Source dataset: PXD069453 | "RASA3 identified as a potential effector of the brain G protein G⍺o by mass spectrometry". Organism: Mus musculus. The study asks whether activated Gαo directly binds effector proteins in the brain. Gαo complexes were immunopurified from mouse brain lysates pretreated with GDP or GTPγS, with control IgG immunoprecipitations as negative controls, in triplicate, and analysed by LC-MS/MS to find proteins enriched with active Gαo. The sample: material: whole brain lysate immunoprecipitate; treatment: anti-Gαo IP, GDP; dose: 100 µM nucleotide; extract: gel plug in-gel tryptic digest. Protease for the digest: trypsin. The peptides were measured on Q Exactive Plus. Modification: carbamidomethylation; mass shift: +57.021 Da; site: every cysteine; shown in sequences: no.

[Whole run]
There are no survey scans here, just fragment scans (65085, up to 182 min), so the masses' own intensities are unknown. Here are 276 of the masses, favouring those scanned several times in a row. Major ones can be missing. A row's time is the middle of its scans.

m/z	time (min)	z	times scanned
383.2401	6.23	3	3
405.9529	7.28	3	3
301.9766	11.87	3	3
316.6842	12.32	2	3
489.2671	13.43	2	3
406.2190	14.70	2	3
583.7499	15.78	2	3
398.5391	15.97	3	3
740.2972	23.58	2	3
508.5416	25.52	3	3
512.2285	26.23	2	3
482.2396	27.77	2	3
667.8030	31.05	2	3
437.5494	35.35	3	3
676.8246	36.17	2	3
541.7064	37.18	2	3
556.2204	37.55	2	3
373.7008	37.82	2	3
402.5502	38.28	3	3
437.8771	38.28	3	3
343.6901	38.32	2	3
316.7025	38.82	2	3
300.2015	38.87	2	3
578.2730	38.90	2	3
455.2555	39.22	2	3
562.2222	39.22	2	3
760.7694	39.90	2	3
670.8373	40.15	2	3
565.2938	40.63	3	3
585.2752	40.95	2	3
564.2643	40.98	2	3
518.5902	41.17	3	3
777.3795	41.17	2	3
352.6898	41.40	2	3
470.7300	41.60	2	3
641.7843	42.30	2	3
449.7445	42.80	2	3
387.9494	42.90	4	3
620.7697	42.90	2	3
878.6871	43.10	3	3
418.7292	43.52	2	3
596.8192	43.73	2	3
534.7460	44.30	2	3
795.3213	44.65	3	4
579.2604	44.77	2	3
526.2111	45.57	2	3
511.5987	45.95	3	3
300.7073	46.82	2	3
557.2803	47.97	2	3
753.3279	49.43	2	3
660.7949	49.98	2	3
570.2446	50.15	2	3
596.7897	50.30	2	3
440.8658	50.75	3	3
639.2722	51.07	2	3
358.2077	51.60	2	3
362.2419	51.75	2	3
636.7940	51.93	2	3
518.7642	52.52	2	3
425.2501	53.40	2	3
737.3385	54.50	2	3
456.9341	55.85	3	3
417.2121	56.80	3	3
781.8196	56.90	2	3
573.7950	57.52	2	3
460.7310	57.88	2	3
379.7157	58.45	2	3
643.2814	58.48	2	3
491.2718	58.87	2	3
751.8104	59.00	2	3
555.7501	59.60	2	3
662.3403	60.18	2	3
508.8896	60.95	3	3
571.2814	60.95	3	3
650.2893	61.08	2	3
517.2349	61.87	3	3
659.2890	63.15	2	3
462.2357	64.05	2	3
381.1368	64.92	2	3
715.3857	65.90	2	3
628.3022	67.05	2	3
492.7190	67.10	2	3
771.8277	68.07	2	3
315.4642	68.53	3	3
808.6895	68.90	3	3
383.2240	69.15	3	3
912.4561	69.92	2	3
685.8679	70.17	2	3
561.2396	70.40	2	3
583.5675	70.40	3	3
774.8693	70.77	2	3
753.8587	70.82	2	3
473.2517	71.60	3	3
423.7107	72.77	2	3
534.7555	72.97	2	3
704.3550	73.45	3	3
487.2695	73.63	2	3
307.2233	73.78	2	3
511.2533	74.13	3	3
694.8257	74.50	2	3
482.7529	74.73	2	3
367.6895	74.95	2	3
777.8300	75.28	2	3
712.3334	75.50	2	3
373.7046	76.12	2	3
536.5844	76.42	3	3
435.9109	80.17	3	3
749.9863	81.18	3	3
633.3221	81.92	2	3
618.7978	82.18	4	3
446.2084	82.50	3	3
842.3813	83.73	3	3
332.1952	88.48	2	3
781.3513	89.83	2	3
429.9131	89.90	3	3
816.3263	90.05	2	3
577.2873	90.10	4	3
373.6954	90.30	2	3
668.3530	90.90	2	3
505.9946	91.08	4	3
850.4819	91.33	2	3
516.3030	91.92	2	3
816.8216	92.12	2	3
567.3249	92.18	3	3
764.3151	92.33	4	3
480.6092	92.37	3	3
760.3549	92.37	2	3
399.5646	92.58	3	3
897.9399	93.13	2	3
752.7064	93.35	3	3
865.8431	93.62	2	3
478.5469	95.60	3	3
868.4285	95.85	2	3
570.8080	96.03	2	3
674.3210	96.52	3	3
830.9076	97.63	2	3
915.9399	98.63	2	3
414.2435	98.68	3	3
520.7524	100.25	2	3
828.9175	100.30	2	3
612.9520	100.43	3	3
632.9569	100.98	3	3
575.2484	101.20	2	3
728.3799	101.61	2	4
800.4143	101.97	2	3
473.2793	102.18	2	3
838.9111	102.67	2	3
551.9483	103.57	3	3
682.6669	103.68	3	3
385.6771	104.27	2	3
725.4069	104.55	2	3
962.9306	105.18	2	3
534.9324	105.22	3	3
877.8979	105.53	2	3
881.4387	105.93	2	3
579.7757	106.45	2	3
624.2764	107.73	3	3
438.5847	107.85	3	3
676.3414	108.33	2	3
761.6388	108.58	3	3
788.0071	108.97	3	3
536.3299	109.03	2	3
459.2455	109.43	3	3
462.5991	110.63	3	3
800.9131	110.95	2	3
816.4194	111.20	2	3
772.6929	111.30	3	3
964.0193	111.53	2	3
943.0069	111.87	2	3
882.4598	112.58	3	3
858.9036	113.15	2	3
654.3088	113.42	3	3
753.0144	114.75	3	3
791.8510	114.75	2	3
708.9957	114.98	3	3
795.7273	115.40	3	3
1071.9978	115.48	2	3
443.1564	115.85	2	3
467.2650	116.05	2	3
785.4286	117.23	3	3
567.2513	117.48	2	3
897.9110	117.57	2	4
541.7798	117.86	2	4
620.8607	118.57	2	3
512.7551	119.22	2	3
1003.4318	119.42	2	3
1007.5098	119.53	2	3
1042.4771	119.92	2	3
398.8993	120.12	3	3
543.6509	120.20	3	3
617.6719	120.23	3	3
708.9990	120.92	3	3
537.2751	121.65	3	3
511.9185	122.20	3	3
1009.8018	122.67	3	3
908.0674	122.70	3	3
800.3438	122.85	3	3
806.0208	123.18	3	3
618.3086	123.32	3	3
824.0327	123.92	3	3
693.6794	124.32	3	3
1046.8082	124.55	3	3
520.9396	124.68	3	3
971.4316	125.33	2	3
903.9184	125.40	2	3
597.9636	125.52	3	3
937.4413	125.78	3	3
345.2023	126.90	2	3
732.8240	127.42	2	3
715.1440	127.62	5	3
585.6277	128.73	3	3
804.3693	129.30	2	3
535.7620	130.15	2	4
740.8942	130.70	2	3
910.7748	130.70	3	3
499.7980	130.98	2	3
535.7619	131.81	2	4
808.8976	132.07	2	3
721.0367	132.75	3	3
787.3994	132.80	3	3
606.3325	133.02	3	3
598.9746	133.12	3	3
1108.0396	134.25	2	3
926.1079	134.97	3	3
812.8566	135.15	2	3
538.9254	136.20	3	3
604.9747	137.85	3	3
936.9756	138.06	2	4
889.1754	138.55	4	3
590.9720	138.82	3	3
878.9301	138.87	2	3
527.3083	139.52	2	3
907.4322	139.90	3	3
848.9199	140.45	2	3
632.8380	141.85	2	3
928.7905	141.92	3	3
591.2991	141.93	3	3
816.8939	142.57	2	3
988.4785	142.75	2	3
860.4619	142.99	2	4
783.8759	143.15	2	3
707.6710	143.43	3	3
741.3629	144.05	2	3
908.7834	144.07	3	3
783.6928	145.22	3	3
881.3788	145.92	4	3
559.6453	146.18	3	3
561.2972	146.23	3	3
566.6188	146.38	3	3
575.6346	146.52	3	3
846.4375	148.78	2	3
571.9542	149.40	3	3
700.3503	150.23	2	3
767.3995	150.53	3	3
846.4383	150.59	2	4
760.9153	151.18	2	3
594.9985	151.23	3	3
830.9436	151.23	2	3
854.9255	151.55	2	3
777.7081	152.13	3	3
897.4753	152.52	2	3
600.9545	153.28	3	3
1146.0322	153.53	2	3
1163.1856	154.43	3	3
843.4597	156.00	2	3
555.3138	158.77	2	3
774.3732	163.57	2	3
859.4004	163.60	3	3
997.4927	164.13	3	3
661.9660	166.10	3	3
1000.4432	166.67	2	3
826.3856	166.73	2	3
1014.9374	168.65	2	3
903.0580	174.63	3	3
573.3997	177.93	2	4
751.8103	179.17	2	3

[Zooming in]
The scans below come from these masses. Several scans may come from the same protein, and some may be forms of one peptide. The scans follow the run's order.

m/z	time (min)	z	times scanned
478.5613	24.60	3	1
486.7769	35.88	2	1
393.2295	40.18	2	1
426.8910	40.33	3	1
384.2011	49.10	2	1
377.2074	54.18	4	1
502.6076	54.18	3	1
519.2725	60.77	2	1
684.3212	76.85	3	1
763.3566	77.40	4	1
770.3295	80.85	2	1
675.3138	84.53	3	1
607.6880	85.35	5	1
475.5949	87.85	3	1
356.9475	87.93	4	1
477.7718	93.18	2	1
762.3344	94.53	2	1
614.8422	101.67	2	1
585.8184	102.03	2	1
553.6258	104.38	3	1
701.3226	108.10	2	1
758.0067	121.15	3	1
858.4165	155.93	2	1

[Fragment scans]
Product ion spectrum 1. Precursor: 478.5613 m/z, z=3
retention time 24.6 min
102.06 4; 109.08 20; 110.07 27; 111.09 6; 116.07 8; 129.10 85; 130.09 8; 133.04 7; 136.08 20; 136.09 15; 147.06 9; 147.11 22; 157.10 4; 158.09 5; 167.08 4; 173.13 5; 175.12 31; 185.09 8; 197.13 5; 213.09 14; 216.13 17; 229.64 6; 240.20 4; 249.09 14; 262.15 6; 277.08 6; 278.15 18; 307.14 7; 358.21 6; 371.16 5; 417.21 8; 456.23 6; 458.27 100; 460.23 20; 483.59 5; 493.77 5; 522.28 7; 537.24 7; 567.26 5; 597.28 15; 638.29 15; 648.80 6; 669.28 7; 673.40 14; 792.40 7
Candidates: {"M[+15.9949]ENGPSESKPVSR": "confident, 99%"}
Interpreted peaks: Imm-E = 102.06; y1-NH3 = 158.09; y1 = 175.12; b2-CH4SO = 213.09; y4++ = 229.64; a2 = 249.09; y2 = 262.15; b2 = 277.08; internal GPSE = 371.16; y4 = 458.27; y9++ = 493.77; y10++ = 522.28; y6 = 673.40

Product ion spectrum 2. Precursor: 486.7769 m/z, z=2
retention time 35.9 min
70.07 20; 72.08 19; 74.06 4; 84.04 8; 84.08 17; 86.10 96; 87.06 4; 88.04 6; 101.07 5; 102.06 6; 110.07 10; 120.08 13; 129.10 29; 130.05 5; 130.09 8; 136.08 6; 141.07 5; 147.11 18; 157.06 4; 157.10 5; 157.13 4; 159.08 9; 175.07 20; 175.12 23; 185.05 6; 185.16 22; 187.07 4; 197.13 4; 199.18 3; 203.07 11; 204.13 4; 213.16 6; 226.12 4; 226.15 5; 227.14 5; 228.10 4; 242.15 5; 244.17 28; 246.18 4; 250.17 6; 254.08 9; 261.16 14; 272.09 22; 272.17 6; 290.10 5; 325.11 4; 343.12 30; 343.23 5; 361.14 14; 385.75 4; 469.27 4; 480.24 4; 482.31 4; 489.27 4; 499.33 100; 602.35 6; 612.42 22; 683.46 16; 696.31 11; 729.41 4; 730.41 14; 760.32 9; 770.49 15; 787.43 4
Candidates: {"DSSALPVKR": "confident, 99%"}
Interpreted peaks: Imm-P = 70.07; Imm-V = 72.08; Imm-K-NH3 = 84.08; Imm-L/I = 86.10; a1 = 88.04; internal SA-H2O = 141.07; internal SA = 159.08; a2 = 175.07; y1 = 175.12; b2-H2O = 185.05; internal PV = 197.13; b2 = 203.07; y4++ = 250.17; b3-H2O = 272.09; b3 = 290.10; b4-H2O = 343.12; b4 = 361.14; y7++ = 385.75; y4-NH3 = 482.31; y4 = 499.33; y5 = 612.42; y6 = 683.46; y7 = 770.49

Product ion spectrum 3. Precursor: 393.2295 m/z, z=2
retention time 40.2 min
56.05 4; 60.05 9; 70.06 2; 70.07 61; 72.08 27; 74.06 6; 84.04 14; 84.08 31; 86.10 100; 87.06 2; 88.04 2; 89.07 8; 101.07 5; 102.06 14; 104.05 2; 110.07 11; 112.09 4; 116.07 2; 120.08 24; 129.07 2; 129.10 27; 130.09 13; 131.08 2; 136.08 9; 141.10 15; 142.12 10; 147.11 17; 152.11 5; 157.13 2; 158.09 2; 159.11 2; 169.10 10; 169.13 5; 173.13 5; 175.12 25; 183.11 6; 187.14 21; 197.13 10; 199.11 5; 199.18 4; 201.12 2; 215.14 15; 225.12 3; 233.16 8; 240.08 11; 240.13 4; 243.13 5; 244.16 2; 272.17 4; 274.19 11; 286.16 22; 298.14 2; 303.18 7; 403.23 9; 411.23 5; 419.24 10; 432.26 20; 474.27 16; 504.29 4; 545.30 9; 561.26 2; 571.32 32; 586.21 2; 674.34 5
Candidates: {"LTPAEVR": "probable, 95%"}
Interpreted peaks: Imm-P = 70.07; Imm-V = 72.08; Imm-T = 74.06; Imm-E-H2O = 84.04; Imm-L/I = 86.10; Imm-E = 102.06; Imm-R-NH3 = 112.09; internal PA-CO = 141.10; y1-NH3 = 158.09; internal PA = 169.10; y1 = 175.12; a2 = 187.14; b2-H2O = 197.13; internal TP = 199.11; b2 = 215.14; y2 = 274.19; y5++ = 286.16; internal PAE = 298.14; y3 = 403.23; y4 = 474.27; y5 = 571.32

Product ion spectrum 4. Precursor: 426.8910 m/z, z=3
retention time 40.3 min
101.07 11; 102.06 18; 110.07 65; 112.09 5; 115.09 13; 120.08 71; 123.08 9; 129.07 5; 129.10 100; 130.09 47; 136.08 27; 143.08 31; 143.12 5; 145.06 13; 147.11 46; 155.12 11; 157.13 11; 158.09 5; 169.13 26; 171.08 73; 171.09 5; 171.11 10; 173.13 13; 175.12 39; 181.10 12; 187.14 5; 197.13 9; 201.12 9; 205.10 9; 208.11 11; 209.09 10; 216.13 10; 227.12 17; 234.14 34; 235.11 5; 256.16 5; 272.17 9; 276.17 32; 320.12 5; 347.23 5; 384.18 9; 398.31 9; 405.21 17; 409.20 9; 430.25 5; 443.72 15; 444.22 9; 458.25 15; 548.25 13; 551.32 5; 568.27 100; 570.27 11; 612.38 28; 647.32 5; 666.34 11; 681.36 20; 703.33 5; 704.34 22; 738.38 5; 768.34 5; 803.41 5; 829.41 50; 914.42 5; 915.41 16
Candidates: {"QPIHHN[+0.9840]GFISK": "confident, 98%"}
Interpreted peaks: a1 = 101.07; Imm-H = 110.07; Imm-F = 120.08; y1-H2O = 129.10; y1-NH3 = 130.09; y1 = 147.11; b2-H2O = 208.11; b2-NH3 = 209.09; y2-H2O = 216.13; y2 = 234.14; y5++ = 276.17; internal N[+0.9840]GF = 320.12; y3 = 347.23; b7-H2O++ = 384.18; b4-H2O = 458.25; y5 = 551.32; y6 = 666.34; b7-NH3 = 768.34; y7 = 803.41; b8-H2O = 914.42; b8-NH3 = 915.41

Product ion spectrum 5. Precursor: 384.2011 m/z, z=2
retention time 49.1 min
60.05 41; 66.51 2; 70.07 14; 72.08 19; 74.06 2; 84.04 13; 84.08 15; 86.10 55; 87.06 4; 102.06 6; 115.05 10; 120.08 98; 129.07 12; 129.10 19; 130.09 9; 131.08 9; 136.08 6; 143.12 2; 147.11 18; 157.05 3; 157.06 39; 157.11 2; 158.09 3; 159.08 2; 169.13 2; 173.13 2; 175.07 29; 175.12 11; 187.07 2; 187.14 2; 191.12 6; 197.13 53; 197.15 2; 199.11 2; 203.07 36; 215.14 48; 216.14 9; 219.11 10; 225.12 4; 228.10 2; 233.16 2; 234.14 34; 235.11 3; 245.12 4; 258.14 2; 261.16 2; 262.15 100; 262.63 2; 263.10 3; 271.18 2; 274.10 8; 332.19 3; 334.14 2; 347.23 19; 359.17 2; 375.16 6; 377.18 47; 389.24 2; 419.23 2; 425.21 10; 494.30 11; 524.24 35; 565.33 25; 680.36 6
Candidates: {"SDAFLSK": "confident, 99%"}
Interpreted peaks: a1 = 60.05; Imm-K-NH3 = 84.08; Imm-L/I = 86.10; Imm-F = 120.08; y1-H2O = 129.10; y1-NH3 = 130.09; y1 = 147.11; internal DA-CO = 159.08; a2 = 175.07; internal DA = 187.07; internal AF-CO = 191.12; b2 = 203.07; y2-H2O = 216.14; internal AF = 219.11; internal FL-CO = 233.16; y2 = 234.14; internal FL = 261.16; b3 = 274.10; internal AFL = 332.19; internal DAF = 334.14; y3 = 347.23; internal AFLS = 419.23; y4 = 494.30; y5 = 565.33; y6 = 680.36

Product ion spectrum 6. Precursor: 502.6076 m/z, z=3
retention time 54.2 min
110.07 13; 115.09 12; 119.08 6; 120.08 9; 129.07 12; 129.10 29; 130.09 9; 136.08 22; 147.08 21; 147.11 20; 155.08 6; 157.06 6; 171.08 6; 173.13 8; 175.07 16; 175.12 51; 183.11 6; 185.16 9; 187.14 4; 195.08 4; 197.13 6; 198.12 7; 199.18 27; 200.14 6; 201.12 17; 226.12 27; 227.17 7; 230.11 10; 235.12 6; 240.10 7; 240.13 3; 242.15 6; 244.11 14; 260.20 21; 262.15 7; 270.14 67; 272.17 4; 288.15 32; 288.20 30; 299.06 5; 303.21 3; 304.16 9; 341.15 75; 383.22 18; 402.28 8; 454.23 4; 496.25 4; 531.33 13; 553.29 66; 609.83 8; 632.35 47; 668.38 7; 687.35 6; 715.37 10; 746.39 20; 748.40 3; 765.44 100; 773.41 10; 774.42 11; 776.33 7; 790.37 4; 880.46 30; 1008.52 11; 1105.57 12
Candidates: {"SSIIPQDPHEVKR": "confident, 99%"}
Interpreted peaks: Imm-H = 110.07; a2 = 147.08; b2-H2O = 157.06; internal SI-CO = 173.13; b2 = 175.07; y1 = 175.12; internal SI-H2O = 183.11; internal PQ-CO = 198.12; internal II-CO = 199.18; internal SI = 201.12; internal PQ = 226.12; internal II = 227.17; internal PH = 235.12; b3-H2O = 270.14; b3 = 288.15; y2 = 303.21; internal PQD = 341.15; y6++ = 383.22; y3 = 402.28; internal IPQD = 454.23; y8-NH3++ = 496.25; y9++ = 553.29; y10++ = 609.83; y5 = 668.38; y6-NH3 = 748.40; y6 = 765.44; y7 = 880.46; y8 = 1008.52; y9 = 1105.57

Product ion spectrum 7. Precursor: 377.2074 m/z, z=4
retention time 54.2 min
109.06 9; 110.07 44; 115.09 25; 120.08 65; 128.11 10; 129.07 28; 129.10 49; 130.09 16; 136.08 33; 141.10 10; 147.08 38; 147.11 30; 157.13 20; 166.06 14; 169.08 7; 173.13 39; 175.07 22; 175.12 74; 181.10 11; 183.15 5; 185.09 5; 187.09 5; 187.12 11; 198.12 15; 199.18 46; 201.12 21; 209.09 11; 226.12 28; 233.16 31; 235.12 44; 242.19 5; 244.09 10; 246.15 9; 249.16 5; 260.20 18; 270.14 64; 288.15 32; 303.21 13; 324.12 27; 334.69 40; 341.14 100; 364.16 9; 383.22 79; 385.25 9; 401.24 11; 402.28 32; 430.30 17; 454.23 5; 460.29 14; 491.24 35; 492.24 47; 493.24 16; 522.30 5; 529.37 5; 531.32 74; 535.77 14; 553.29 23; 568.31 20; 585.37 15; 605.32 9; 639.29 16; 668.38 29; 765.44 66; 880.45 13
The same neutral mass as scan 6, in a different charge state and at about the same time. Recurring here: scan 6's y1, y2, y3, y5, y6, y6++, y7 and y9++.
Candidates: {"SSIIPQDPHEVKR": "confident, 99%"}
Interpreted peaks: Imm-H = 110.07; a2 = 147.08; internal SI-CO = 173.13; b2 = 175.07; y1 = 175.12; internal PQ-CO = 198.12; internal SI = 201.12; internal PQ = 226.12; internal PH = 235.12; internal QD = 244.09; b3-H2O = 270.14; b3 = 288.15; y2 = 303.21; y5++ = 334.69; internal PQD = 341.14; internal PHE = 364.16; y6++ = 383.22; y3-NH3 = 385.25; b4 = 401.24; y3 = 402.28; internal IPQD = 454.23; y4 = 531.32; y9++ = 553.29; y5 = 668.38; y6 = 765.44; y7 = 880.45

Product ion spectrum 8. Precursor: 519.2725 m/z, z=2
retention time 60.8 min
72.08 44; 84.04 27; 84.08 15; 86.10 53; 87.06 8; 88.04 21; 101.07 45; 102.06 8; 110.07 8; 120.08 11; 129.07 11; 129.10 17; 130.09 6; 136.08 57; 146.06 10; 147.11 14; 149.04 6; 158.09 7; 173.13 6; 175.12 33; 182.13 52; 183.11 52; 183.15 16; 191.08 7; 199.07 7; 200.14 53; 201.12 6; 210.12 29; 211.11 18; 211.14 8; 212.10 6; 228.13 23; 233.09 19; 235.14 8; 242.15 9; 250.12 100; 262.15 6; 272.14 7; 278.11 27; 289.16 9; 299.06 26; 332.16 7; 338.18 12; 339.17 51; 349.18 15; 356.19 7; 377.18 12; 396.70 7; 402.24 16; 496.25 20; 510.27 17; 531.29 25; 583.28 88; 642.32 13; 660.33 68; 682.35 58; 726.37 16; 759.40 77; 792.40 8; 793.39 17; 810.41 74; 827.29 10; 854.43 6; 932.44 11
Candidates: {"QVQVSFSSR": "confident, 99%"}
Interpreted peaks: Imm-V = 72.08; Imm-Q-NH3 = 84.04; a1 = 101.07; Imm-F = 120.08; y1-NH3 = 158.09; y1 = 175.12; a2 = 200.14; b2-H2O = 210.12; b2-NH3 = 211.11; b2 = 228.13; y2 = 262.15; y3-NH3 = 332.16; b3-H2O = 338.18; b3-NH3 = 339.17; y3 = 349.18; b3 = 356.19; y7-H2O++ = 396.70; y4 = 496.25; precursor-H2O++ = 510.27; y5 = 583.28; y6 = 682.35; y7-H2O = 792.40; y7-NH3 = 793.39; y7 = 810.41

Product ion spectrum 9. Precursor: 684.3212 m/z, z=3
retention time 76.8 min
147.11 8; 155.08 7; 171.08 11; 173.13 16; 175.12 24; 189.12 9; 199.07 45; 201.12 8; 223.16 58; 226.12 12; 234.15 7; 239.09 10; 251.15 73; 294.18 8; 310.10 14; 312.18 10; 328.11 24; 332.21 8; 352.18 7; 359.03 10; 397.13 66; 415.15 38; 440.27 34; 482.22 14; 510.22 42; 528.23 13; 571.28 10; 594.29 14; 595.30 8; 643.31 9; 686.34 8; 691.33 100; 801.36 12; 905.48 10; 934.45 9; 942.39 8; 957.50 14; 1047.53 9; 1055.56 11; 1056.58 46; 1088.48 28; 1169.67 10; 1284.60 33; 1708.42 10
Candidates: {"[-17.0265]-QSESIAAPPVASEDMDKHR": "confident, 99%"}
Interpreted peaks: a2 = 171.08; internal SI-CO = 173.13; y1 = 175.12; b2 = 199.07; internal SI = 201.12; internal PPV = 294.18; b3-H2O = 310.10; y2 = 312.18; b3 = 328.11; b4-H2O = 397.13; b4 = 415.15; y3 = 440.27; b5-H2O = 510.22; b5 = 528.23; y5 = 686.34; y12++ = 691.33; y6 = 801.36; y9 = 1088.48; y11 = 1284.60

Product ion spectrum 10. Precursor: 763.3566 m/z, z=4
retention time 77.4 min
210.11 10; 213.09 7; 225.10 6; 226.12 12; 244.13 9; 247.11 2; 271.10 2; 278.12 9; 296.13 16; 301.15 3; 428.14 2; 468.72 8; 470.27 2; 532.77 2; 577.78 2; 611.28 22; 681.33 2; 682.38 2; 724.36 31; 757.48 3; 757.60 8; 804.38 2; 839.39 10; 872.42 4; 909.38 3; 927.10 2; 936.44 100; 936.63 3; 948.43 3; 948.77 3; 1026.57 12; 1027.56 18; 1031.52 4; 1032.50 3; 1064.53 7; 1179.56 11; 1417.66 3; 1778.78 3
Candidates: {"AHSTVETERLDQEEM[+15.9949]VDKPDIGSYER": "probable, 90%"}
Interpreted peaks: internal PD = 213.09; internal HS = 225.10; internal DK = 244.13; internal M[+15.9949]V = 247.11; b3-H2O = 278.12; b3 = 296.13; y8++ = 468.72; y9++ = 532.77; y5 = 611.28; y6 = 724.36; y7 = 839.39; y8 = 936.44; y9 = 1064.53; y10 = 1179.56

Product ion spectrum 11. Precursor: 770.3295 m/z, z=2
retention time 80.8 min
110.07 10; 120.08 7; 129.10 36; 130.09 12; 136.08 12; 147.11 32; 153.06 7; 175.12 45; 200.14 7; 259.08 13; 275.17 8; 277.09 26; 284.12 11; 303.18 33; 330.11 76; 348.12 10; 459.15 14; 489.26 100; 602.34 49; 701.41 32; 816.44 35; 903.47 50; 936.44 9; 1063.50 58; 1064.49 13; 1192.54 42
Candidates: {"EAM[+15.9949]ECSDVIWQR": "probable, 95%"}
Interpreted peaks: y1 = 175.12; internal M[+15.9949]E-H2O = 259.08; internal M[+15.9949]E = 277.09; b3-CH4SO = 284.12; y2 = 303.18; b3-H2O = 330.11; b3 = 348.12; b4-H2O = 459.15; y3 = 489.26; y4 = 602.34; y5 = 701.41; y6 = 816.44; y7 = 903.47; y8 = 1063.50; y9 = 1192.54

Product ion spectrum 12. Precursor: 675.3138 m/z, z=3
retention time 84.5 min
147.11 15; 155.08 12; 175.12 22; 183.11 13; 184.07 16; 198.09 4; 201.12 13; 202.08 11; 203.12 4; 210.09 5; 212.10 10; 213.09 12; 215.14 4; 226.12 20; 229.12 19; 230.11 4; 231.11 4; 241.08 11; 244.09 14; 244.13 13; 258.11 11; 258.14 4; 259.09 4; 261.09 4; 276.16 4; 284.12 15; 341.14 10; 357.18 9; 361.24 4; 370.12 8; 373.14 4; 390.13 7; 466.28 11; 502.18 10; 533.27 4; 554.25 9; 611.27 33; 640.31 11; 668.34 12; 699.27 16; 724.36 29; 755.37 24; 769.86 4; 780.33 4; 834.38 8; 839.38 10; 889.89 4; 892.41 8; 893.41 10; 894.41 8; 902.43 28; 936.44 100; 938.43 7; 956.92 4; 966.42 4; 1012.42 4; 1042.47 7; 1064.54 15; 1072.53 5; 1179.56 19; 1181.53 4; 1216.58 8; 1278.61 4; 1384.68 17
Against scan 10, the neutral mass is about 1026.48 Da lighter. Recurring here: that scan's y5, y6, y7, y8, y9 and y10.
Candidates: {"LDQEEMVDKPDIGSYER": "confident, 99%"}
Interpreted peaks: y1 = 175.12; a2 = 201.12; b2 = 229.12; internal IGS = 258.14; b3 = 357.18; internal DQE = 373.14; internal EEM = 390.13; internal DQEE = 502.18; y4 = 554.25; y5 = 611.27; y6 = 724.36; y13++ = 769.86; y14++ = 834.38; y7 = 839.38; y15-NH3++ = 889.89; y8 = 936.44; y9 = 1064.54; y10 = 1179.56; y11 = 1278.61

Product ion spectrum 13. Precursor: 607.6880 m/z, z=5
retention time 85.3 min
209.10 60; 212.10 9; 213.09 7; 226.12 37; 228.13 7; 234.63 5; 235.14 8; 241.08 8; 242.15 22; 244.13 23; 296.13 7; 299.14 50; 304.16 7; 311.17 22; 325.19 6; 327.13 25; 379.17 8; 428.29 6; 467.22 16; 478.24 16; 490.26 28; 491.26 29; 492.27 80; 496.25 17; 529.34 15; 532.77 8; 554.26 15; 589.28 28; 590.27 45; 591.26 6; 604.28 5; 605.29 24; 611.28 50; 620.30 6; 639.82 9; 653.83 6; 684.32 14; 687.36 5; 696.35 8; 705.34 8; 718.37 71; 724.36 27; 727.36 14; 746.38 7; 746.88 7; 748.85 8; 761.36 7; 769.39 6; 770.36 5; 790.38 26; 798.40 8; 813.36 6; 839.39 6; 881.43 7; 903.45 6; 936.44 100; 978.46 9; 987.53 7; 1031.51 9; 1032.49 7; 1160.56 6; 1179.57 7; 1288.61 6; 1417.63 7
Compared with scan 10, this peptide measures about 15.99 Da lighter. Shared peaks include that scan's b3, y5, y6, y7, y8, y9++ and y10.
Candidates: {"AHSTVETERLDQEEMVDKPDIGSYER": "confident, 99%"}
Interpreted peaks: b2 = 209.10; b3 = 296.13; y2 = 304.16; b4-H2O = 379.17; y3 = 467.22; b5-H2O = 478.24; b5 = 496.25; y9++ = 532.77; y4 = 554.26; precursor-NH3^5 = 604.28; y5 = 611.28; b11++ = 620.30; y11++ = 639.82; b12++ = 684.32; y12-H2O++ = 696.35; y12++ = 705.34; y6 = 724.36; y18+++ = 727.36; b13++ = 748.85; y13-NH3++ = 761.36; y19+++ = 770.36; b14++ = 813.36; y7 = 839.39; y8 = 936.44; y10 = 1179.57

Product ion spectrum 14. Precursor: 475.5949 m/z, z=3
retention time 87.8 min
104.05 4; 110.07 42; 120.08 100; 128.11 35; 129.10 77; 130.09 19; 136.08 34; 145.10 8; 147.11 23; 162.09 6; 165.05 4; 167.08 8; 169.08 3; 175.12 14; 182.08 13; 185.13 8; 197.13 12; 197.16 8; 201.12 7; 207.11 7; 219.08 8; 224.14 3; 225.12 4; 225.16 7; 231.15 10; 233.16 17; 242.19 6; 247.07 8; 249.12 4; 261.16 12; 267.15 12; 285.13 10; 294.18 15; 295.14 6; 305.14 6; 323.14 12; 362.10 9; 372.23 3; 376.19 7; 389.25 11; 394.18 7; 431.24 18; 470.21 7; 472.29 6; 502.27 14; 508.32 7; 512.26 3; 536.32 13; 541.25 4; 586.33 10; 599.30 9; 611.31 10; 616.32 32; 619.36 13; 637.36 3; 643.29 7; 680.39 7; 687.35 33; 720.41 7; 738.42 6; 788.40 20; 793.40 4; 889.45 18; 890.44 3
Candidates: {"KLFFTTANAHFK": "confident, 99%"}
Interpreted peaks: Imm-H = 110.07; Imm-F = 120.08; y1-H2O = 129.10; y1-NH3 = 130.09; y1 = 147.11; b2-NH3 = 225.16; internal LF-CO = 233.16; b2 = 242.19; internal FT = 249.12; internal LF = 261.16; internal FF-CO = 267.15; internal HF = 285.13; y2 = 294.18; internal FF = 295.14; internal NAH = 323.14; b3-NH3 = 372.23; b3 = 389.25; internal ANAH = 394.18; y3 = 431.24; internal NAHF = 470.21; y4 = 502.27; a4 = 508.32; b4 = 536.32; y5-NH3 = 599.30; y5 = 616.32; b5-H2O = 619.36; b5 = 637.36; y6 = 687.35; b6-H2O = 720.41; b6 = 738.42; y7 = 788.40; y8 = 889.45

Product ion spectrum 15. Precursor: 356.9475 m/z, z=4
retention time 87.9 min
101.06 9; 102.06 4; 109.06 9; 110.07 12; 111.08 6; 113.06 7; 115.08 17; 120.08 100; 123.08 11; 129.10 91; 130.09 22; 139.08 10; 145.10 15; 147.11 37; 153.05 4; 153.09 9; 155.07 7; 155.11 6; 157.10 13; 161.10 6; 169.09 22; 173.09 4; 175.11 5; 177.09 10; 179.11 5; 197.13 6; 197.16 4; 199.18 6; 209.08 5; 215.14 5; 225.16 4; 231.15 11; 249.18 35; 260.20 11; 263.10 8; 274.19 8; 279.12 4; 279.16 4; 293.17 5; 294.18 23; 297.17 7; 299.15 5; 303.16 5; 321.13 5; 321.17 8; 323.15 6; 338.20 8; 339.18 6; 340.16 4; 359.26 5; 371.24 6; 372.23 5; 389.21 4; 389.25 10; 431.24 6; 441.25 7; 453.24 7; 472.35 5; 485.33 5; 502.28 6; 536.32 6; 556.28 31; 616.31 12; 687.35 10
Same neutral mass as scan 14, in a different charge state and at about the same time. The peaks in common include scan 14's b3, b4, y1, y2, y3, y4, y5 and y6.
Candidates: {"KLFFTTANAHFK": "confident, 99%"}
Interpreted peaks: Imm-H = 110.07; Imm-F = 120.08; y1-H2O = 129.10; y1-NH3 = 130.09; y1 = 147.11; b2-NH3 = 225.16; y2 = 294.18; internal NAH = 323.15; b3-H2O = 371.24; b3-NH3 = 372.23; b3 = 389.25; y3 = 431.24; b8-H2O++ = 453.24; y4 = 502.28; b4 = 536.32; y5 = 616.31; y6 = 687.35

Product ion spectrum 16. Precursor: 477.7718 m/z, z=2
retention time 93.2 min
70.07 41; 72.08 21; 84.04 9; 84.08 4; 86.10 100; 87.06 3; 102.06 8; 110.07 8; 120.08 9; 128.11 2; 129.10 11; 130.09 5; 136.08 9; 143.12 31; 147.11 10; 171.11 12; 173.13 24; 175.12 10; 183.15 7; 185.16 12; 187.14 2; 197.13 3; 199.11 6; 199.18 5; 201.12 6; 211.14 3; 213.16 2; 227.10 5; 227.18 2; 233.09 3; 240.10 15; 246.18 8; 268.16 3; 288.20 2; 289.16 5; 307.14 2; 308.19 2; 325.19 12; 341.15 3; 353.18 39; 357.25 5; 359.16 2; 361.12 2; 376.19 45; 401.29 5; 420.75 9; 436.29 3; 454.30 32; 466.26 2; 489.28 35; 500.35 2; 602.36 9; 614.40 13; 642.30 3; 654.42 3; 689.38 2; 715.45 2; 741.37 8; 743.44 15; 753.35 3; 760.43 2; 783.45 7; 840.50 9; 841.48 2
Candidates: {"[-17.0265]-QQLLISGGR": "confident, 99%"}
Interpreted peaks: a1 = 84.04; Imm-L/I = 86.10; internal IS-CO = 173.13; y1 = 175.12; internal LL-CO = 199.18; internal IS = 201.12; internal LL = 227.18; b2 = 240.10; y3 = 289.16; a3 = 325.19; b3 = 353.18; y4-NH3 = 359.16; y4 = 376.19; b4 = 466.26; y5 = 489.28; y6 = 602.36; y7 = 715.45

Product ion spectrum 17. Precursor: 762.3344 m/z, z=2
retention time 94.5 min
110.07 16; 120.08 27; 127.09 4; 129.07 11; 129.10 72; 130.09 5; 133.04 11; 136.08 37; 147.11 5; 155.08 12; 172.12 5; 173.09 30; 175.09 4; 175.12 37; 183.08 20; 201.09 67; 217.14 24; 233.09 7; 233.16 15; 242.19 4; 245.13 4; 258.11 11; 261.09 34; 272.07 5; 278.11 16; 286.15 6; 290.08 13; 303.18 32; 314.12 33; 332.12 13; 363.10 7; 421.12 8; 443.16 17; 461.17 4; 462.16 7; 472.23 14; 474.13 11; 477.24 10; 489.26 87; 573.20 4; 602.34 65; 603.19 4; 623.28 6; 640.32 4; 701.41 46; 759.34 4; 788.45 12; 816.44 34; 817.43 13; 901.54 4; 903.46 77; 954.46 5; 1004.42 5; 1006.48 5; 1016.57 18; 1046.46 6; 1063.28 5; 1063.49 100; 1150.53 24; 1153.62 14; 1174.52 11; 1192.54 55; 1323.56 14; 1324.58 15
Relative to scan 11, the neutral mass is about 15.99 Da lighter. Shared peaks include that scan's y2, y3, y4, y5, y6, y7, y8 and y9. Moved by the same mass: that scan's b3 to 332.12.
Candidates: {"EAMECSDVIWQR": "confident, 99%"}
Interpreted peaks: Imm-C(cam) = 133.04; a2 = 173.09; y1 = 175.12; b2-H2O = 183.08; b2 = 201.09; internal ME-CO = 233.09; internal ME = 261.09; internal EC-H2O = 272.07; y2-NH3 = 286.15; internal EC = 290.08; y2 = 303.18; b3-H2O = 314.12; b3 = 332.12; internal CSD = 363.10; b4-H2O = 443.16; b4 = 461.17; internal CSDV = 462.16; y3-NH3 = 472.23; y3 = 489.26; y4 = 602.34; b5-H2O = 603.19; y5 = 701.41; y6 = 816.44; y7 = 903.46; y8-NH3 = 1046.46; y8 = 1063.49; y9-H2O = 1174.52; y9 = 1192.54; y10 = 1323.56

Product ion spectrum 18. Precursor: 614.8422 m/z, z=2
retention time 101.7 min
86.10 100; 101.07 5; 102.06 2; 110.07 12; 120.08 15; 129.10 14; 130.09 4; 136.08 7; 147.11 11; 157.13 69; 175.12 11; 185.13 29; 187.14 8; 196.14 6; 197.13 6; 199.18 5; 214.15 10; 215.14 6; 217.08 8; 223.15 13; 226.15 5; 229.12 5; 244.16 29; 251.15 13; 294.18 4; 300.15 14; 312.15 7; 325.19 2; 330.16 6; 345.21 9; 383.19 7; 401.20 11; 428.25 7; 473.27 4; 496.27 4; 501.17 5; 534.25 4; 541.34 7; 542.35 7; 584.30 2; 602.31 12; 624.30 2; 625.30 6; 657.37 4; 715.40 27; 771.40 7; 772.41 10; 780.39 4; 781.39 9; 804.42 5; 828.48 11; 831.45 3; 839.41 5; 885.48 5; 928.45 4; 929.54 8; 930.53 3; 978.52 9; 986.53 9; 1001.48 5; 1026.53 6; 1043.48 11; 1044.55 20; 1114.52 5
Candidates: {"ALDTLLEQTPK": "confident, 99%"}
Interpreted peaks: Imm-L/I = 86.10; Imm-Q = 101.07; Imm-E = 102.06; y1-H2O = 129.10; y1-NH3 = 130.09; y1 = 147.11; a2 = 157.13; b2 = 185.13; internal TL-CO = 187.14; internal TL-H2O = 197.13; internal TL = 215.14; internal DT = 217.08; y2-H2O = 226.15; internal LD = 229.12; y2 = 244.16; b3 = 300.15; internal LDT-H2O = 312.15; internal LDT = 330.16; y3 = 345.21; b4-H2O = 383.19; b4 = 401.20; y4 = 473.27; b5-H2O = 496.27; y5-H2O = 584.30; y5 = 602.31; y6 = 715.40; y7 = 828.48; y9 = 1044.55

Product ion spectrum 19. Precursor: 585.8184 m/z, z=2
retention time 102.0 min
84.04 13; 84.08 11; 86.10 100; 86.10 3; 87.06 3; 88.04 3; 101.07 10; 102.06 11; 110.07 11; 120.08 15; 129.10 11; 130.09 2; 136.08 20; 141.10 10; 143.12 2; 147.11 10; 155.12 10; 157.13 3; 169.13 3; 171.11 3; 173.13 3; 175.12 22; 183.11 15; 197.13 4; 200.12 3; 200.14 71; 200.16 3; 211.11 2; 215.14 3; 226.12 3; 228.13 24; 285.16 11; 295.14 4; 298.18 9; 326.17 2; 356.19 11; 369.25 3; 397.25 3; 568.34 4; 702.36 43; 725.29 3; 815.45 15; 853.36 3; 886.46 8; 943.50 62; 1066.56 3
Candidates: {"NIGALPVEMAR": "confident, 99%"}
Interpreted peaks: Imm-E-H2O = 84.04; Imm-L/I = 86.10; a1 = 87.06; Imm-E = 102.06; internal IG-CO = 143.12; internal PV-CO = 169.13; internal IG = 171.11; y1 = 175.12; internal PV = 197.13; a2 = 200.14; b2-NH3 = 211.11; b2 = 228.13; b3 = 285.16; internal PVE = 326.17; b4 = 356.19; y6 = 702.36; y7 = 815.45; y9 = 943.50

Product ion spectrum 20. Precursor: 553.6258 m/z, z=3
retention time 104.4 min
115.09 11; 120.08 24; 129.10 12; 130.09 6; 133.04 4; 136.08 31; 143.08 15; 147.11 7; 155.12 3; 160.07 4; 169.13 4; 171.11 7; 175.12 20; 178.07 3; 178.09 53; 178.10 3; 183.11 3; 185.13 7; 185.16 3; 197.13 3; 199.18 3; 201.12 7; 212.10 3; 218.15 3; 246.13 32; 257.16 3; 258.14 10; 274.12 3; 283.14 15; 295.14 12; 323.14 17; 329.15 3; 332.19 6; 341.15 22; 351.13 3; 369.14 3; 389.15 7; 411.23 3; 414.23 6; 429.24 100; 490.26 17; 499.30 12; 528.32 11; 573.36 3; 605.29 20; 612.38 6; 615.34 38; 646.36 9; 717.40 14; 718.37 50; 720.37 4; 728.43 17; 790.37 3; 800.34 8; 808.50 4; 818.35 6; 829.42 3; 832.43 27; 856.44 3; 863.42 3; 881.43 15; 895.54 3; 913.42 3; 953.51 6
Candidates: {"AAEGISSDSLLSVPGQK": "confident, 99%"}
Interpreted peaks: a2 = 115.09; y1-H2O = 129.10; y1-NH3 = 130.09; b2 = 143.08; y1 = 147.11; y2-H2O = 257.16; y2-NH3 = 258.14; internal PGQ = 283.14; b4 = 329.15; y3 = 332.19; y4-H2O = 411.23; y4 = 429.24; y5 = 528.32; y6 = 615.34; y7 = 728.43; b9-H2O = 800.34; b9 = 818.35; b10-H2O = 913.42

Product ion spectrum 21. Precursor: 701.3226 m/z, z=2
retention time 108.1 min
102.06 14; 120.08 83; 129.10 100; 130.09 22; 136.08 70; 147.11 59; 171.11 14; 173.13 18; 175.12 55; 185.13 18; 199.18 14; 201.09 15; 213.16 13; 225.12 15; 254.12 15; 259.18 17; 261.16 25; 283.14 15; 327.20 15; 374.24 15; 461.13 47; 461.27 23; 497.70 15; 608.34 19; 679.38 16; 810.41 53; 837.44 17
Candidates: {"ESDM[+15.9949]IMAFSINK": "confident, 99%"}
Interpreted peaks: a1 = 102.06; Imm-F = 120.08; y1-H2O = 129.10; y1-NH3 = 130.09; y1 = 147.11; y2 = 261.16; y3 = 374.24; b4-H2O = 461.13; y4 = 461.27; y5 = 608.34; y6 = 679.38; y7 = 810.41

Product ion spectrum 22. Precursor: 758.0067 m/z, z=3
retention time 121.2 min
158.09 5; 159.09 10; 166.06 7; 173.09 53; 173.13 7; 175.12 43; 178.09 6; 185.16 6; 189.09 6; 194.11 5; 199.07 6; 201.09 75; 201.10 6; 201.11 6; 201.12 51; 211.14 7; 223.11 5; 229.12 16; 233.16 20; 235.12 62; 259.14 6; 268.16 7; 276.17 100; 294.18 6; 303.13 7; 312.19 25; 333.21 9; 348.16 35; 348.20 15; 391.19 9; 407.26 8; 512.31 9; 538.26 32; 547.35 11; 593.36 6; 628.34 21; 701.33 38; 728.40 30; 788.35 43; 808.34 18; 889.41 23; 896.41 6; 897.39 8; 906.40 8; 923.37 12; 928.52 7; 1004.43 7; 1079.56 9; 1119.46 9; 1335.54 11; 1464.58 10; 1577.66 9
Candidates: {"AEFIPHLESEDDTSYFDTR": "confident, 99%"}
Interpreted peaks: y1-NH3 = 158.09; a2 = 173.09; y1 = 175.12; internal TS = 189.09; b2 = 201.09; internal IP = 211.14; internal PH = 235.12; y2 = 276.17; b3 = 348.16; y3 = 391.19; y4 = 538.26; y5 = 701.33; y6 = 788.35; y7 = 889.41; y15-H2O++ = 897.39; y8 = 1004.43; y9 = 1119.46; y11 = 1335.54; y12 = 1464.58; y13 = 1577.66

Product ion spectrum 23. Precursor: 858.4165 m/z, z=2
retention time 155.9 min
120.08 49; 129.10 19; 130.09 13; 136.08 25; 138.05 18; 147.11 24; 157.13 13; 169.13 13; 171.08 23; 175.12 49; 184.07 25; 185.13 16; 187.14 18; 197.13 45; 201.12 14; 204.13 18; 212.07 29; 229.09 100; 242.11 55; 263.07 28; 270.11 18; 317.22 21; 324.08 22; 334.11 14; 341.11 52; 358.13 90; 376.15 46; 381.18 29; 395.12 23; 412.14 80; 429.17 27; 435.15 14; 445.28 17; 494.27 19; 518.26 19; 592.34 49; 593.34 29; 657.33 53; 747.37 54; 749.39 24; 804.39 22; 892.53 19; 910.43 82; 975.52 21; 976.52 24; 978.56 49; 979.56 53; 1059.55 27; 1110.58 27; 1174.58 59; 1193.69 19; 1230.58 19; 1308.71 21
Candidates: {"NNEALDAALFYLSM[+15.9949]K": "confident, 99%"}
Interpreted peaks: Imm-F = 120.08; y1-H2O = 129.10; y1-NH3 = 130.09; Imm-Y = 136.08; y1 = 147.11; internal AL-CO = 157.13; internal AL = 185.13; internal LS = 201.12; b2-NH3 = 212.07; b2 = 229.09; b3-NH3 = 341.11; b3 = 358.13; y3 = 381.18; b4-NH3 = 412.14; b4 = 429.17; y4 = 494.27; y5 = 657.33; y6 = 804.39; y9 = 1059.55; y10-CH4SO = 1110.58; y10 = 1174.58

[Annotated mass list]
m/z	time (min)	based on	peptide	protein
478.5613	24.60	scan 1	M[+15.9949]ENGPSESKPVSR	Dmxl2
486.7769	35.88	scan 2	DSSALPVKR	Dmxl2
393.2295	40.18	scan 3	LTPAEVR	Cog4
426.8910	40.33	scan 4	QPIHHN[+0.9840]GFISK	Dmxl2
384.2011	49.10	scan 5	SDAFLSK	Dmxl2
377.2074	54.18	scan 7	SSIIPQDPHEVKR	Dmxl2
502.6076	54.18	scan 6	SSIIPQDPHEVKR	Dmxl2
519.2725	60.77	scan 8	QVQVSFSSR	Dmxl2
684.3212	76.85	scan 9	[-17.0265]-QSESIAAPPVASEDMDKHR	Dmxl2
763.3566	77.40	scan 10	AHSTVETERLDQEEM[+15.9949]VDKPDIGSYER	Dmxl2
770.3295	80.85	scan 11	EAM[+15.9949]ECSDVIWQR	Lancl2
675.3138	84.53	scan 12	LDQEEMVDKPDIGSYER	Dmxl2
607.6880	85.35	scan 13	AHSTVETERLDQEEMVDKPDIGSYER	Dmxl2
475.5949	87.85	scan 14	KLFFTTANAHFK	Dmxl2
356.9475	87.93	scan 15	KLFFTTANAHFK	Dmxl2
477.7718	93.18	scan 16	[-17.0265]-QQLLISGGR	Dmxl2
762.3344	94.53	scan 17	EAMECSDVIWQR	Lancl2
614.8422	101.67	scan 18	ALDTLLEQTPK	Dmxl2
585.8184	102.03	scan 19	NIGALPVEMAR	Mast1
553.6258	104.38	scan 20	AAEGISSDSLLSVPGQK	Dmxl2
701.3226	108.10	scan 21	ESDM[+15.9949]IMAFSINK	Dmxl2
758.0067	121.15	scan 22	AEFIPHLESEDDTSYFDTR	Mast1
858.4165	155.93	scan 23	NNEALDAALFYLSM[+15.9949]K	Dmxl2

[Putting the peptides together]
- Scans 1, 2, 4, 5, 6, 7, 8, 9, 10, 12, 13, 14, 15, 16, 18, 20, 21 and 23: 15 peptides of DmX-like protein 2 (Dmxl2, Q8BPN8). These scans cover residues 205-217, 537-545, 925-941, 1089-1099, 1152-1158, 1659-1673, 1810-1820, 1882-1893, 1930-1942, 2096-2121, 2393-2411, 2601-2609, 2655-2666 and 2908-2916 of its 3032 residues.
- Scans 19 and 22: 2 peptides of Microtubule-associated serine/threonine-protein kinase 1 (Mast1, Q9R1L5). These scans cover residues 467-477 and 662-680 of its 1570 residues.